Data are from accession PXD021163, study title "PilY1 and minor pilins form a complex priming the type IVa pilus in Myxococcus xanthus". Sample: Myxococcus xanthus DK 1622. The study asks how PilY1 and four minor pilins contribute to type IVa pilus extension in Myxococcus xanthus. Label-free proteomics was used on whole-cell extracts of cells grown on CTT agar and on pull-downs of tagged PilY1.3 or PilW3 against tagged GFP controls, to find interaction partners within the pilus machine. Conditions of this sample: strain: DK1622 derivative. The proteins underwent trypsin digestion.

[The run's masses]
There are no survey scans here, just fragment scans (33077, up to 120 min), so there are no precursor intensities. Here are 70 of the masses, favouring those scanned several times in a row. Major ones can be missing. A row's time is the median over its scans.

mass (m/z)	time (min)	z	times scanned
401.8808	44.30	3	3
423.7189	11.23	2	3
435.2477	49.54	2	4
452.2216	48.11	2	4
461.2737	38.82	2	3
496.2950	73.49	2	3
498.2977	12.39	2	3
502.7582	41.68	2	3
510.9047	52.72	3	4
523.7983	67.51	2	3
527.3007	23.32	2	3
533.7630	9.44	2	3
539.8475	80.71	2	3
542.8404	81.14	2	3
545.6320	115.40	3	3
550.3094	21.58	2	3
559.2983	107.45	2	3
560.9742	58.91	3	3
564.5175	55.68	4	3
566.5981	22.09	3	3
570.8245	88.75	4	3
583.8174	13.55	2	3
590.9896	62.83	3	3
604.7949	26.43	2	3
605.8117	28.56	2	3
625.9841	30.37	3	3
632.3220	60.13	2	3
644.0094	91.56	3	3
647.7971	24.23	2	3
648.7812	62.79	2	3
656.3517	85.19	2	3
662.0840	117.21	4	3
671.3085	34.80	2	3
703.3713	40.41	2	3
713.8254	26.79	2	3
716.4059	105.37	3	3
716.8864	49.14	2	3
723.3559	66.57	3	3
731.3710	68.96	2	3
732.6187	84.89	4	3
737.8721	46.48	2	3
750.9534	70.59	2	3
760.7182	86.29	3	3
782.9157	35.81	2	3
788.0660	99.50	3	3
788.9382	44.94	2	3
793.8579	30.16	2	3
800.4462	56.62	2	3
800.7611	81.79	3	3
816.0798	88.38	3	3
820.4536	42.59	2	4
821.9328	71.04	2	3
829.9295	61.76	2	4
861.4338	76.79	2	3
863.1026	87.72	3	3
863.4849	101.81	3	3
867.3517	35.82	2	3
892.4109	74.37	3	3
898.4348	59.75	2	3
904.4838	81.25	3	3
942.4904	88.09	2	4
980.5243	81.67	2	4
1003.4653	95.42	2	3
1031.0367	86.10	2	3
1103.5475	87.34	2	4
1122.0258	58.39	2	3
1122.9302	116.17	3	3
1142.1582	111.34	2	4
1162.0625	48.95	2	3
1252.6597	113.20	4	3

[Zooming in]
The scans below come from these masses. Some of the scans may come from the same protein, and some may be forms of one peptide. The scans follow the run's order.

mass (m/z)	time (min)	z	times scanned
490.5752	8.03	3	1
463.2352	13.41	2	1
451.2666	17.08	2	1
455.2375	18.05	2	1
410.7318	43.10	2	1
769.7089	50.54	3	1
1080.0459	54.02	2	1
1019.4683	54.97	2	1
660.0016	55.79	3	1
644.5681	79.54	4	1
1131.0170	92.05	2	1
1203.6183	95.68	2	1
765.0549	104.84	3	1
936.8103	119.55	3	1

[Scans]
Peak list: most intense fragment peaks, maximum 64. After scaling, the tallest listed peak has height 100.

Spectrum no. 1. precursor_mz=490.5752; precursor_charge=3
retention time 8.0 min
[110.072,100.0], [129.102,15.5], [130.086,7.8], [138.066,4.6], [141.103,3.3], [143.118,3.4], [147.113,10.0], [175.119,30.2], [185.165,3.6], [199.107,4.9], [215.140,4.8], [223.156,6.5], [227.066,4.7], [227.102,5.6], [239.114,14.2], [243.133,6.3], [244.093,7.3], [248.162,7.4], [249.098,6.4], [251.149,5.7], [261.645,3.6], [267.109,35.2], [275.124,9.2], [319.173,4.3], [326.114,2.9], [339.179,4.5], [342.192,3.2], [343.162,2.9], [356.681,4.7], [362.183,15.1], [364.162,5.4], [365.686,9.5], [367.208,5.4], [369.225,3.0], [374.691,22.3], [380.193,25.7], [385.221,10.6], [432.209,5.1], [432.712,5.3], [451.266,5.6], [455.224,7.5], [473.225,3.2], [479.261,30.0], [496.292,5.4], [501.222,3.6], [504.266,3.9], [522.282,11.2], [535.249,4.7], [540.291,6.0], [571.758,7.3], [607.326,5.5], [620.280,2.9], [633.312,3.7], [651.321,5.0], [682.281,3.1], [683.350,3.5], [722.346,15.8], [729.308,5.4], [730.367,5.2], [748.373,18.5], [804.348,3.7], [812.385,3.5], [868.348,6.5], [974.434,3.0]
Fragment ions: 110.07 (immonium H), 129.10 (y1-18), 130.09 (y1-17), 147.11 (y1), 199.11 (internal PE-28), 215.14 (internal EL-28), 227.10 (internal PE), 239.11 (a2), 243.13 (internal EL), 244.09 (internal QD), 248.16 (y2), 249.10 (b2-18), 261.65 (y4^2+), 267.11 (b2), 275.12 (internal HH), 343.16 (internal VQD), 362.18 (b3-18), 364.16 (internal PEH), 365.69 (y6-18^2+), 367.21 (y3-18), 374.69 (y6^2+), 380.19 (b3), 385.22 (y3), 451.27 (a4), 479.26 (b4), 501.22 (internal PEHH), 504.27 (y4-18), 522.28 (y4), 607.33 (b5), 633.31 (y5-18), 651.32 (y5), 722.35 (b6), 730.37 (y6-18), 748.37 (y6), 974.43 (y8-17)
Hits:
  HELVQDPEHHTK (confidence 0.99)

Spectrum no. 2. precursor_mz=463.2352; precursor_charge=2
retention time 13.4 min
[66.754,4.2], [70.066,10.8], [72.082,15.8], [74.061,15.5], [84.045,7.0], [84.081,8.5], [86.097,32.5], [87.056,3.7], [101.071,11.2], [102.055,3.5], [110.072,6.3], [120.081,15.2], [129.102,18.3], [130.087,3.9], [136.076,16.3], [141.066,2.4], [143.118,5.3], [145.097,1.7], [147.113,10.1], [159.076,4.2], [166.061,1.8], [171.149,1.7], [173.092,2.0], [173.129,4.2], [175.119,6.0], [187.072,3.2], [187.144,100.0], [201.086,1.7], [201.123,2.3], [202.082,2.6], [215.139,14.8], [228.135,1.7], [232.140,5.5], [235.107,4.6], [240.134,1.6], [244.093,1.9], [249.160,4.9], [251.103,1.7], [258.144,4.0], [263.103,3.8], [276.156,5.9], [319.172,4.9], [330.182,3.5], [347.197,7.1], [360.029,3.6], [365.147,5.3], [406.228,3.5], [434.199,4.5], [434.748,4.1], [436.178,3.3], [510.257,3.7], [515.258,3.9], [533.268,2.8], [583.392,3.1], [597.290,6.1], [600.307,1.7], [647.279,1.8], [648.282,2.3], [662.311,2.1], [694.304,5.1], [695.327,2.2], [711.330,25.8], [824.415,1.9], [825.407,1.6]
Fragment ions: 74.06 (a1), 84.05 (immonium E-18), 84.08 (immonium K-17), 86.10 (immonium L/I), 87.06 (immonium N), 102.06 (immonium E), 129.10 (y1-18), 130.09 (y1-17), 136.08 (immonium Y), 147.11 (y1), 173.09 (internal AE-28), 187.14 (a2), 201.09 (internal AE), 202.08 (internal NS), 215.14 (b2), 228.14 (internal LN), 235.11 (internal YA), 251.10 (internal SY), 258.14 (y2-18), 276.16 (y2), 347.20 (y3), 365.15 (internal NSY), 510.26 (y4), 597.29 (y5), 694.30 (y6-17), 711.33 (y6), 824.42 (y7)
Hits:
  TLNSYAEK (confidence 0.99)
Probably co-isolated: FDEVDSGR, charge 2, m/z 462.71; its peaks: 175.12 (y1), 232.14 (y2), 263.10 (b2), 319.17 (y3), 434.20 (y4), 533.27 (y5), 662.31 (y6)

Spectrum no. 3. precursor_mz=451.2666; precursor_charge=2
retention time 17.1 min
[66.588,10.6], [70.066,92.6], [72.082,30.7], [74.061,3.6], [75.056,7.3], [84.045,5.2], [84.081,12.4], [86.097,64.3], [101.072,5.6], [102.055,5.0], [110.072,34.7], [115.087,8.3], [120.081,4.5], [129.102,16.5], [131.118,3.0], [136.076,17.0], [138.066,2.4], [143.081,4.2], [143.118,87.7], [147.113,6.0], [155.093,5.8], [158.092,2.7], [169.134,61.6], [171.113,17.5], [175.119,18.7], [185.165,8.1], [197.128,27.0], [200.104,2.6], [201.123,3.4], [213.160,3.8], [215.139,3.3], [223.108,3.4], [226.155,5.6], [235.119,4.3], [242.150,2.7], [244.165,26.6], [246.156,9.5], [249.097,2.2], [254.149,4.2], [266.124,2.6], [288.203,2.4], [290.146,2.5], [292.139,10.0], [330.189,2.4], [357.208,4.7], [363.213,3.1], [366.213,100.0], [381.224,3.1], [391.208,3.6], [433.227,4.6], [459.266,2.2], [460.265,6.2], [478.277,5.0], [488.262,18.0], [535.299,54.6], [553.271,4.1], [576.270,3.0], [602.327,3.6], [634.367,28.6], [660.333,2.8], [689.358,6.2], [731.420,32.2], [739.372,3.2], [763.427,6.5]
Fragment ions: 70.07 (immonium P), 72.08 (immonium V), 84.08 (immonium K-17), 86.10 (immonium L/I), 110.07 (immonium H), 129.10 (y1-18), 143.12 (a2), 147.11 (y1), 169.13 (internal PV-28), 171.11 (b2), 197.13 (internal PV), 226.16 (y2-18), 235.12 (internal PH), 244.17 (y2), 254.15 (internal PVG), 292.14 (internal GPH), 363.21 (y3-18), 366.21 (y7^2+), 381.22 (y3), 391.21 (internal VGPH), 460.27 (y4-18), 478.28 (y4), 488.26 (internal PVGPH), 535.30 (y5), 634.37 (y6), 731.42 (y7)
Hits:
  GIPVGPHPK (confidence 0.99)

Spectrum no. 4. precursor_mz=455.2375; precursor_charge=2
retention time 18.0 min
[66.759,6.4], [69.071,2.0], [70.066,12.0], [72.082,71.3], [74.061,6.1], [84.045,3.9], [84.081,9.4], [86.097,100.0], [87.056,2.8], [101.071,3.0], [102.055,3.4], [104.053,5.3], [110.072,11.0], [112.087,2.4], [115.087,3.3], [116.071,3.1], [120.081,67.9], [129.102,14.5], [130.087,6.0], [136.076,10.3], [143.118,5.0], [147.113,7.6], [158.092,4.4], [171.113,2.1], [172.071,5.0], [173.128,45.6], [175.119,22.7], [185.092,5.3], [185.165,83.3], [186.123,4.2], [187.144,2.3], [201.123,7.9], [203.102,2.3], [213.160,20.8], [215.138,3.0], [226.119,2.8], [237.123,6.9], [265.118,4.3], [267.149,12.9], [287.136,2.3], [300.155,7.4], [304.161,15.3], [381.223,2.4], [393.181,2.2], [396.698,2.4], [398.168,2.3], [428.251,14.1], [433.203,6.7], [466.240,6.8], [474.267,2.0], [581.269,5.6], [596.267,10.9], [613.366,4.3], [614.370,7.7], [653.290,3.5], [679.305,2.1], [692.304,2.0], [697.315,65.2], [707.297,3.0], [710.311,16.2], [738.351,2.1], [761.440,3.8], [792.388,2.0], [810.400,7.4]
Fragment ions: 72.08 (immonium V), 74.06 (immonium T), 84.05 (immonium E-18), 86.10 (immonium L/I), 102.06 (immonium E), 112.09 (immonium R-17), 136.08 (immonium Y), 158.09 (y1-17), 175.12 (y1), 185.17 (a2), 187.14 (internal IT-28), 213.16 (b2), 215.14 (internal IT), 237.12 (internal TY-28), 265.12 (internal TY), 287.14 (y2-17), 304.16 (y2), 396.70 (y6-18^2+), 433.20 (y3), 596.27 (y4), 679.31 (y5-18), 697.32 (y5), 792.39 (y6-18), 810.40 (y6)
Hits:
  VITYEER (confidence 0.99)

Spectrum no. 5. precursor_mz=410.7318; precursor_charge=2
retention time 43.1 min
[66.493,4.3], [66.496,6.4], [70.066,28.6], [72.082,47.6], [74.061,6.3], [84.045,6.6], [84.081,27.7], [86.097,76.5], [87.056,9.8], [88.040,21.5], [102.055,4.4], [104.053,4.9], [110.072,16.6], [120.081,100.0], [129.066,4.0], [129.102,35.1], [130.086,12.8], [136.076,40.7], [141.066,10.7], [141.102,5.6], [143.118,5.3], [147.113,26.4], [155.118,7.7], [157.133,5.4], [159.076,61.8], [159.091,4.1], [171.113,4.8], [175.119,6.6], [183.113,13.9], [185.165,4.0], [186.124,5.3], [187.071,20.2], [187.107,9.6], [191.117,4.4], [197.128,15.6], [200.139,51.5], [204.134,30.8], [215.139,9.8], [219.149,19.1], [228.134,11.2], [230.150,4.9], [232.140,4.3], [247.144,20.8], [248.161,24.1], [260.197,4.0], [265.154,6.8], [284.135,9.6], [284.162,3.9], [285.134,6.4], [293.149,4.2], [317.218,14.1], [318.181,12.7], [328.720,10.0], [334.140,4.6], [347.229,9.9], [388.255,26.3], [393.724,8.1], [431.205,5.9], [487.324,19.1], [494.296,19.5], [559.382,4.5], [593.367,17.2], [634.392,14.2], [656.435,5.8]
Fragment ions: 72.08 (immonium V), 84.08 (immonium K-17), 86.10 (immonium L/I), 88.04 (a1), 120.08 (immonium F), 129.10 (y1-18), 130.09 (y1-17), 143.12 (internal VA-28), 147.11 (y1), 159.08 (a2), 171.11 (internal VA), 186.12 (y2-18), 187.07 (b2), 187.11 (y2-17), 204.13 (y2), 219.15 (internal FV-28), 247.14 (internal FV), 317.22 (y3), 318.18 (internal AFV), 334.14 (b3), 388.26 (y4), 487.32 (y5), 634.39 (y6)
Hits:
  DAFVALGK (confidence 0.99)

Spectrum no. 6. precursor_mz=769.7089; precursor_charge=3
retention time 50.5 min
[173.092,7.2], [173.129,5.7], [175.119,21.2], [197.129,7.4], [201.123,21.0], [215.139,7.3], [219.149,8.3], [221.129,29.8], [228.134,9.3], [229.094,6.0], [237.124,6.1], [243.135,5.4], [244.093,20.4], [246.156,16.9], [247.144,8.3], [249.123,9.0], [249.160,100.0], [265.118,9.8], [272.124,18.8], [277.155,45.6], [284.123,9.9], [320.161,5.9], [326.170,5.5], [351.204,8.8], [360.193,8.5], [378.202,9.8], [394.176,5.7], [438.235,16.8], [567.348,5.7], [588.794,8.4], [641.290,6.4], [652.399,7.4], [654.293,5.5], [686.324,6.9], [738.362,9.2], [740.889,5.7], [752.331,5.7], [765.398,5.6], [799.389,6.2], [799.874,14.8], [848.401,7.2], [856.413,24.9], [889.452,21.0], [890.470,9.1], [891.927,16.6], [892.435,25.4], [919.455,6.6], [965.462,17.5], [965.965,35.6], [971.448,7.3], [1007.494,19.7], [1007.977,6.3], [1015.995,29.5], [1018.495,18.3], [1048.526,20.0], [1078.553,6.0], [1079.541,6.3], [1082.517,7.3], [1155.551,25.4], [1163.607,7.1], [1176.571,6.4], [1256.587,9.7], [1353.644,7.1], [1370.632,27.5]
Fragment ions: 173.13 (internal LS-28), 201.12 (internal LS), 221.13 (internal TF-28), 228.13 (internal NI), 229.09 (internal NN), 237.12 (internal YT-28), 244.09 (internal EGG), 249.12 (internal TF), 249.16 (a2), 265.12 (internal YT), 277.16 (b2), 320.16 (internal TFA), 351.20 (y3), 360.19 (b3-18), 378.20 (b3), 438.24 (y4), 799.39 (y15^2+), 856.41 (y16^2+), 889.45 (y9), 891.93 (y17^2+), 892.44 (y17^2+ iso1), 919.46 (b8-18), 965.46 (y18^2+), 965.97 (y18^2+ iso1), 1016.00 (y19^2+), 1018.50 (y10), 1155.55 (y11), 1256.59 (y12), 1370.63 (y13)
Hits:
  IYTFANNINTHEGGSHLSGFK (confidence 0.99)

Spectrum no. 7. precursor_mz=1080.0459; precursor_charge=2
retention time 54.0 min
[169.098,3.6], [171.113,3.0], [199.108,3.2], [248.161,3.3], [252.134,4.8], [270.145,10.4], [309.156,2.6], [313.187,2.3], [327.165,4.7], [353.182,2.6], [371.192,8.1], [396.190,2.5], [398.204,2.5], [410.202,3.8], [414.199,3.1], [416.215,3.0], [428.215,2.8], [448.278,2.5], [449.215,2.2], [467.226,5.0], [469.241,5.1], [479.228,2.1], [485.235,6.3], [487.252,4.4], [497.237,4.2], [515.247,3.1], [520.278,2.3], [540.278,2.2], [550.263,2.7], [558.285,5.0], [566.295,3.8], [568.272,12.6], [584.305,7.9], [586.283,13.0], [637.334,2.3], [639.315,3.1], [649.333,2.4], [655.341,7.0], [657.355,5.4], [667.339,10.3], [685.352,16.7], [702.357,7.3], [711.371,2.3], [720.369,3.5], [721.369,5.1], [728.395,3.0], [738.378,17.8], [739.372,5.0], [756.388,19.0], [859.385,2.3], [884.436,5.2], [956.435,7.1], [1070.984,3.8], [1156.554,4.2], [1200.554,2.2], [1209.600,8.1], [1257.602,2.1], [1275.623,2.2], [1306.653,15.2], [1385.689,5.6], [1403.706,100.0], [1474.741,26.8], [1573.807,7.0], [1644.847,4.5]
Fragment ions: 169.10 (internal PA), 171.11 (a2), 199.11 (b2), 248.16 (y2), 252.13 (b3-18), 270.15 (b3), 327.17 (internal PATG), 353.18 (b4-18), 371.19 (b4), 410.20 (b5-18), 414.20 (internal PATGS), 428.22 (b5), 448.28 (y4), 485.24 (internal PATGSA), 487.25 (a6), 497.24 (b6-18), 515.25 (b6), 520.28 (internal PPPVE), 558.29 (a7), 568.27 (b7-18), 586.28 (b7), 657.36 (a8), 667.34 (b8-18), 685.35 (b8), 702.36 (y13^2+), 721.37 (y7), 728.40 (a9), 738.38 (b9-18), 756.39 (b9), 884.44 (y8), 1209.60 (y11), 1306.65 (y12), 1385.69 (y13-18), 1403.71 (y13), 1474.74 (y14), 1573.81 (y15), 1644.85 (y16)
Hits:
  TPATGSAVAPPPVEYGTDSITK (confidence 0.99)

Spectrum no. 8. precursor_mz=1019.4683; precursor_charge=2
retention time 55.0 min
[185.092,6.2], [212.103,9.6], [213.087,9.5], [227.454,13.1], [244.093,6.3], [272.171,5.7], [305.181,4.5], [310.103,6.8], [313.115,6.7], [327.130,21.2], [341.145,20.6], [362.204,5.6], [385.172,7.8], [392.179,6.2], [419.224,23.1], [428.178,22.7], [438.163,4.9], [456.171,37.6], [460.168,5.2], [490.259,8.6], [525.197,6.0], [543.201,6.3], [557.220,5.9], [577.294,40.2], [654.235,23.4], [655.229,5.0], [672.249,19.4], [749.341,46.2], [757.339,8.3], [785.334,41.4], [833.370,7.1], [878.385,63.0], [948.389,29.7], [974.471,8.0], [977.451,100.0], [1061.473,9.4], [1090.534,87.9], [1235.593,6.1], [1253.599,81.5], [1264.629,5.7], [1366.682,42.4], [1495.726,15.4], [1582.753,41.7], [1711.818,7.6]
Fragment ions: 185.09 (a2), 212.10 (internal PN), 213.09 (b2), 244.09 (internal NE), 305.18 (y3), 310.10 (b3-17), 327.13 (b3), 341.15 (internal PNE), 362.20 (y4), 419.22 (y5), 428.18 (a4), 438.16 (b4-18), 456.17 (b4), 460.17 (internal NESE), 490.26 (y6), 525.20 (b5-18), 543.20 (b5), 557.22 (internal PNESE), 577.29 (y7), 654.24 (b6-18), 672.25 (b6), 749.34 (y9), 757.34 (a7), 785.33 (b7), 878.39 (y10), 948.39 (b8), 977.45 (y11), 1061.47 (b9), 1090.53 (y12), 1235.59 (y13-18), 1253.60 (y13), 1366.68 (y14), 1495.73 (y15), 1582.75 (y16), 1711.82 (y17)
Hits:
  DPNESELYIVEGDSAGGSAK (confidence 0.99)

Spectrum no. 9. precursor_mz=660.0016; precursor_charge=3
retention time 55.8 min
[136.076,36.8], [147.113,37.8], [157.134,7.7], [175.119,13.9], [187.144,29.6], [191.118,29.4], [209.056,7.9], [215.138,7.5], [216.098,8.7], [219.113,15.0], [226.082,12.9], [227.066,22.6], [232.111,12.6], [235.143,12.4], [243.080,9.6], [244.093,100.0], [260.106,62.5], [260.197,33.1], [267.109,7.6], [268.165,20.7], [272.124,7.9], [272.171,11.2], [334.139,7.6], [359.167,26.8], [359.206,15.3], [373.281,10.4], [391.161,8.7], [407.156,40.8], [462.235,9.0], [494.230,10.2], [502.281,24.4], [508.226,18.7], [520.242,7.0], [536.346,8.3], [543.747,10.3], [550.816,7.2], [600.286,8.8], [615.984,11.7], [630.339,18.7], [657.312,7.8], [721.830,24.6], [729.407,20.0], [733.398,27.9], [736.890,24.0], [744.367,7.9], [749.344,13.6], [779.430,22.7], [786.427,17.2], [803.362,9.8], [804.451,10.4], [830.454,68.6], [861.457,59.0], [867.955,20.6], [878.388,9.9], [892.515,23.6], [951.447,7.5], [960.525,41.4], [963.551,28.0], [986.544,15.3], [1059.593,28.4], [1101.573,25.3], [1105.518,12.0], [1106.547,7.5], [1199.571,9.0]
Fragment ions: 136.08 (immonium Y), 147.11 (y1), 187.14 (y3^2+), 216.10 (a2), 226.08 (b2-18), 227.07 (b2-17), 244.09 (b2), 260.20 (y2), 267.11 (internal EH), 373.28 (y3), 407.16 (b3), 508.23 (b8^2+), 520.24 (internal LNEY), 536.35 (y4), 543.75 (b9^2+), 600.29 (b10^2+), 657.31 (b11^2+), 721.83 (b12^2+), 736.89 (y12^2+), 749.34 (b6), 779.43 (y6), 786.43 (y13^2+), 803.36 (b13^2+), 867.96 (y14^2+), 878.39 (b7), 892.52 (y7), 963.55 (y8), 1199.57 (b10)
Hits:
  DQYVKDEHALNEYLLK (confidence 0.99)

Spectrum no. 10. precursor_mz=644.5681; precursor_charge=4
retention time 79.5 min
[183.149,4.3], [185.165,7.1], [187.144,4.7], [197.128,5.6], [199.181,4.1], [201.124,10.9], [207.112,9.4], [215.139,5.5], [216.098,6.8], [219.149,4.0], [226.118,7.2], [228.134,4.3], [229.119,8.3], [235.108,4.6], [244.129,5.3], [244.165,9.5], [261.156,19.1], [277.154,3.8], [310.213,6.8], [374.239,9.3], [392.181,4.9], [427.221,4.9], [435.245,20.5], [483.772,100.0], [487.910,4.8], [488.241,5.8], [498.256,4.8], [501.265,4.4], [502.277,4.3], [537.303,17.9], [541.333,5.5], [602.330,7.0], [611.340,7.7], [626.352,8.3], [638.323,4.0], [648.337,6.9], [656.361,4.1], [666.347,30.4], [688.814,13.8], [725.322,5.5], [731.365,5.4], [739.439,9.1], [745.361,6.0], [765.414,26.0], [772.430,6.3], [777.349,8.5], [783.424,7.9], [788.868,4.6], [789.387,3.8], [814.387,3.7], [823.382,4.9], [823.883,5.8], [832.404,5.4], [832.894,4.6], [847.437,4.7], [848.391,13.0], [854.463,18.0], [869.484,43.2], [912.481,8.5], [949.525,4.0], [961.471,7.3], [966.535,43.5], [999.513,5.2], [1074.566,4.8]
Fragment ions: 216.10 (b2), 228.13 (internal GGI), 244.13 (y2-17), 261.16 (y2), 374.24 (y3), 392.18 (internal VEY), 537.30 (y4), 648.34 (y5-18), 666.35 (y5), 688.81 (b12^2+), 725.32 (b6), 745.36 (b13^2+), 765.41 (y6), 788.87 (b14^2+), 823.38 (b15-18^2+), 823.88 (b15-17^2+), 912.48 (y7), 999.51 (y8)
Hits:
  TNKEHDFKFDGGISSFVEYLNK (confidence 0.99)
Probably co-isolated: DLKPTLDALPPAVQEAVR, charge 3, m/z 645.03; its peaks: 229.12 (b2), 602.33 (y5), 772.43 (y7), 783.42 (b7), 854.46 (b8), 869.48 (y8), 966.54 (y9)

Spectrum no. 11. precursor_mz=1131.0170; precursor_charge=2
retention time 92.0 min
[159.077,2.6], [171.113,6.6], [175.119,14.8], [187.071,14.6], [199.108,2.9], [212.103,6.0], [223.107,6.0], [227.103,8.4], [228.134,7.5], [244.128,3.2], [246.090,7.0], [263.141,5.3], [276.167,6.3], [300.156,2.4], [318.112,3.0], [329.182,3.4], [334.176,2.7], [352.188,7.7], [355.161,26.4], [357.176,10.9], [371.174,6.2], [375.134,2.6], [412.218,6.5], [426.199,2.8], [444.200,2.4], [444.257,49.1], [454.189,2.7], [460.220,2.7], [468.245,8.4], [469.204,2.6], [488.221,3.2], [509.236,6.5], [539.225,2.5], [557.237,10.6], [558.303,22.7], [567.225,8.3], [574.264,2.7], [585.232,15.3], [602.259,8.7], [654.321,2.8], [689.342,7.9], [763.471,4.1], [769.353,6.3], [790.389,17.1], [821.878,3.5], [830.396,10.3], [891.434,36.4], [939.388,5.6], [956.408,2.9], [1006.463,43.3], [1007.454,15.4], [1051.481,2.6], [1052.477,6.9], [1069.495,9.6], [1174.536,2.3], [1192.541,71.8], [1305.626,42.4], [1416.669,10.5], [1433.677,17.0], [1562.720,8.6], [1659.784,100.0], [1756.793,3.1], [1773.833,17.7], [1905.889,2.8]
Fragment ions: 159.08 (internal GE-28), 171.11 (b2), 175.12 (y1), 187.07 (internal GE), 199.11 (internal PE-28), 212.10 (internal NP), 227.10 (internal PE), 228.13 (b3), 246.09 (internal MN), 276.17 (y2), 300.16 (internal LGE), 318.11 (internal GEM), 329.18 (a4), 355.16 (internal PEQ), 357.18 (b4), 375.13 (internal EMN), 444.26 (y4), 460.22 (a5), 468.25 (internal PEQL), 469.20 (internal NPEQ), 488.22 (b5), 558.30 (y5), 574.26 (a6), 585.23 (b6-17), 602.26 (b6), 654.32 (internal PEQLW), 689.34 (y6), 769.35 (internal PEQLWD), 790.39 (y7), 821.88 (y14-17^2+), 830.40 (y14^2+), 891.43 (y8), 939.39 (b9-17), 956.41 (b9), 1006.46 (y9), 1051.48 (b10-18), 1052.48 (b10-17), 1069.50 (b10), 1174.54 (y10-18), 1192.54 (y10), 1305.63 (y11), 1416.67 (y12-17), 1433.68 (y12), 1562.72 (y13), 1659.78 (y14), 1756.79 (y15-17), 1773.83 (y15)
Hits:
  GLGEMNPEQLWDTTMNPATR (confidence 0.99)

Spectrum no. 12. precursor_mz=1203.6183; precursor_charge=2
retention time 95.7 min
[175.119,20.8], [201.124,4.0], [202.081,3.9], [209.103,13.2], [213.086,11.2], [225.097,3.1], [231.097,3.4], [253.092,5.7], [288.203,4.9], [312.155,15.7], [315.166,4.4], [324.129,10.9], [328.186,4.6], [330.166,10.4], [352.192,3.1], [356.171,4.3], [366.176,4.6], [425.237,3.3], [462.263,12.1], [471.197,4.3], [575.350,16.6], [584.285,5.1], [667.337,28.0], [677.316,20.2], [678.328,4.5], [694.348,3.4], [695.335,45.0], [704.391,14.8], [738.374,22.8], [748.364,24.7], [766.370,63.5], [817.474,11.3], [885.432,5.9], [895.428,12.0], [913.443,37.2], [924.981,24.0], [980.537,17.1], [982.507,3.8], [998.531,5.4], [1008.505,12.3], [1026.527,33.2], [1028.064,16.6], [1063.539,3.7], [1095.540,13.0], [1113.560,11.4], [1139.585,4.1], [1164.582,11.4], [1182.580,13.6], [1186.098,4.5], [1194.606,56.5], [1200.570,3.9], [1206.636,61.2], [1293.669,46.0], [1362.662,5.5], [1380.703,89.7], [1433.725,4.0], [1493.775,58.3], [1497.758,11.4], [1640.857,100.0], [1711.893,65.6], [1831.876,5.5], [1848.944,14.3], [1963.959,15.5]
Fragment ions: 175.12 (y1), 201.12 (internal TV), 209.10 (internal HA), 213.09 (b2-18), 225.10 (internal DH-28), 231.10 (b2), 253.09 (internal DH), 288.20 (y2), 312.16 (b3-18), 324.13 (internal DHA), 328.19 (internal VLD), 330.17 (b3), 356.17 (internal HAF), 366.18 (internal LDH), 425.24 (b4-18), 462.26 (y4), 471.20 (internal DHAF), 575.35 (y5), 667.34 (a6), 677.32 (b6-18), 695.34 (b6), 704.39 (y6), 738.37 (a7), 748.36 (b7-18), 766.37 (b7), 817.47 (y7), 895.43 (b8-18), 913.44 (b8), 924.98 (y16^2+), 980.54 (y8), 982.51 (y17^2+), 998.53 (a9), 1008.51 (b9-18), 1026.53 (b9), 1095.54 (b10-18), 1113.56 (b10), 1182.58 (b11-18), 1194.61 (precursor-18^2+), 1206.64 (y10), 1293.67 (y11), 1380.70 (y12), 1493.78 (y13), 1640.86 (y14), 1711.89 (y15), 1831.88 (b16), 1848.94 (y16), 1963.96 (y17)
Hits:
  ETVLDHAFLSSPEYLELSSLR (confidence 0.99)

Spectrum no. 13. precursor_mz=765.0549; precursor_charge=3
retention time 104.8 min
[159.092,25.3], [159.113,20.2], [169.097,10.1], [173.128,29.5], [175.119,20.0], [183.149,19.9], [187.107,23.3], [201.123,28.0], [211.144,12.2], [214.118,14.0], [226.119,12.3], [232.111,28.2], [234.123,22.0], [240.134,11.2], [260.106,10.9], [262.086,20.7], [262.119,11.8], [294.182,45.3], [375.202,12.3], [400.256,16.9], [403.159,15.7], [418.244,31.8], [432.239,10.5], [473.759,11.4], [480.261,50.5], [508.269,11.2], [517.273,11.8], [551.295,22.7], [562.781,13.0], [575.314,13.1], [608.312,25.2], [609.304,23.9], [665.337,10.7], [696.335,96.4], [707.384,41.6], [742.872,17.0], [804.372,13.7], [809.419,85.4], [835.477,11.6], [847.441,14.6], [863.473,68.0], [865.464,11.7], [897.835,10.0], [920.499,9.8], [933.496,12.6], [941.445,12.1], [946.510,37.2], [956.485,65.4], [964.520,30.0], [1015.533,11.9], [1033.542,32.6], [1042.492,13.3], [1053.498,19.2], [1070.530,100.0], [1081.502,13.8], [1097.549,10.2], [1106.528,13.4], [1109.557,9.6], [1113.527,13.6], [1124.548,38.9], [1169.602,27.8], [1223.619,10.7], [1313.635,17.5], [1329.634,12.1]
Fragment ions: 159.09 (immonium W), 159.11 (a2), 169.10 (b2-18), 173.13 (internal VT-28), 187.11 (b2), 201.12 (internal VT), 214.12 (internal VN), 226.12 (b3-18), 232.11 (internal C(cam)V-28), 234.12 (internal NF-28), 260.11 (internal C(cam)V), 262.09 (internal TC(cam)), 262.12 (internal NF), 294.18 (y2), 403.16 (internal SEW), 432.24 (b10^2+), 473.76 (b11-18^2+), 480.26 (y3), 551.30 (b6), 562.78 (b12^2+), 608.31 (b7), 609.30 (y4), 696.34 (y5), 707.38 (b8), 742.87 (b15^2+), 809.42 (y6), 835.48 (a10), 863.47 (b10), 946.51 (b11-18), 956.49 (y7), 964.52 (b11), 1053.50 (y8-17), 1070.53 (y8), 1097.55 (y20^2+), 1124.55 (b12), 1169.60 (y9), 1223.62 (b13), 1329.63 (y10)
Hits:
  VSGGLHGVGVTC(cam)VNFLSEWFK (confidence 0.99)
Probably co-isolated: GPQFASLHPLFETFAVSLATHNDSIAER, charge 4, m/z 764.64; its peaks: 175.12 (y1), 375.20 (y3), 575.31 (y5), 941.45 (y8), 1042.49 (y9), 1113.53 (y10)

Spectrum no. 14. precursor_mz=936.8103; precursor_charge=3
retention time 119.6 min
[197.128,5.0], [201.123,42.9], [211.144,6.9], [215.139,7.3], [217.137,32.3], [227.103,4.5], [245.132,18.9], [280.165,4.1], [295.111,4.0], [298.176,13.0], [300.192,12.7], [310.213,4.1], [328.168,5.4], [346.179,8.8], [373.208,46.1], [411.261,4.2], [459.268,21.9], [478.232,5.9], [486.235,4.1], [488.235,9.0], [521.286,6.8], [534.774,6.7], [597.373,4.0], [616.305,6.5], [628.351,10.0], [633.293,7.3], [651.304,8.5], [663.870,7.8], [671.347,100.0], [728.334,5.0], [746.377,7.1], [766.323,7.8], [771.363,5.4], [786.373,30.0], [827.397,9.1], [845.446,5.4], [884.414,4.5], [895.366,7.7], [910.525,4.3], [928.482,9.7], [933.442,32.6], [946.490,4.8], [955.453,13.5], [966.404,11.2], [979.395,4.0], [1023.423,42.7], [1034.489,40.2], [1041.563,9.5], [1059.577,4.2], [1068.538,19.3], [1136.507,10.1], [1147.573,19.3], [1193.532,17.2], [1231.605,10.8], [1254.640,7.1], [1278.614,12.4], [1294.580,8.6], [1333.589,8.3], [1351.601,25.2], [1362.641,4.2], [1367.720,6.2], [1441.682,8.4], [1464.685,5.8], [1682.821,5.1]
Fragment ions: 217.14 (a2), 245.13 (b2), 328.17 (b3-18), 346.18 (b3), 373.21 (y3), 486.24 (b5-18), 488.24 (y4), 633.29 (b6), 651.30 (y5), 746.38 (b7), 766.32 (y6), 845.45 (b8), 895.37 (y7), 928.48 (b9-18), 946.49 (b9), 966.40 (y8), 1023.42 (y9), 1041.56 (b10-18), 1059.58 (b10), 1136.51 (y10), 1193.53 (y11), 1294.58 (y12), 1333.59 (y13-18), 1351.60 (y13), 1464.69 (y14)
Hits:
  MLTSAEIVTLITALGTGIGAEDYDPEK (confidence 0.99)

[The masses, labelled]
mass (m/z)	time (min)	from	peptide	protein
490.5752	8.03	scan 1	HELVQDPEHHTK	gyrB
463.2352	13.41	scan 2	TLNSYAEK	gyrB
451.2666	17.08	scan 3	GIPVGPHPK	gyrB
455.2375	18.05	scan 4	VITYEER	gyrB
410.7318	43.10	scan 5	DAFVALGK	gyrB
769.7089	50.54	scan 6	IYTFANNINTHEGGSHLSGFK	gyrB
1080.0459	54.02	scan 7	TPATGSAVAPPPVEYGTDSITK	gyrB
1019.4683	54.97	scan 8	DPNESELYIVEGDSAGGSAK	gyrB
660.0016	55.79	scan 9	DQYVKDEHALNEYLLK	gyrB
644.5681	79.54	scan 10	TNKEHDFKFDGGISSFVEYLNK	gyrB
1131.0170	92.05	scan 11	GLGEMNPEQLWDTTMNPATR	gyrB
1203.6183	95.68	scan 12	ETVLDHAFLSSPEYLELSSLR	gyrB
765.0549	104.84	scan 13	VSGGLHGVGVTC(cam)VNFLSEWFK	gyrB
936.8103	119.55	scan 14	MLTSAEIVTLITALGTGIGAEDYDPEK	gyrB

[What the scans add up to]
- Scans 1, 2, 3, 4, 5, 6, 7, 8, 9, 10, 11, 12, 13 and 14: 14 peptides of DNA gyrase subunit B (gyrB, Q1DFM8). These scans cover residues 4-25, 89-97, 124-144, 222-243, 278-298, 304-311, 426-445, 473-499, 555-570, 597-603, 660-671, 685-713 and 752-771 of its 815 residues.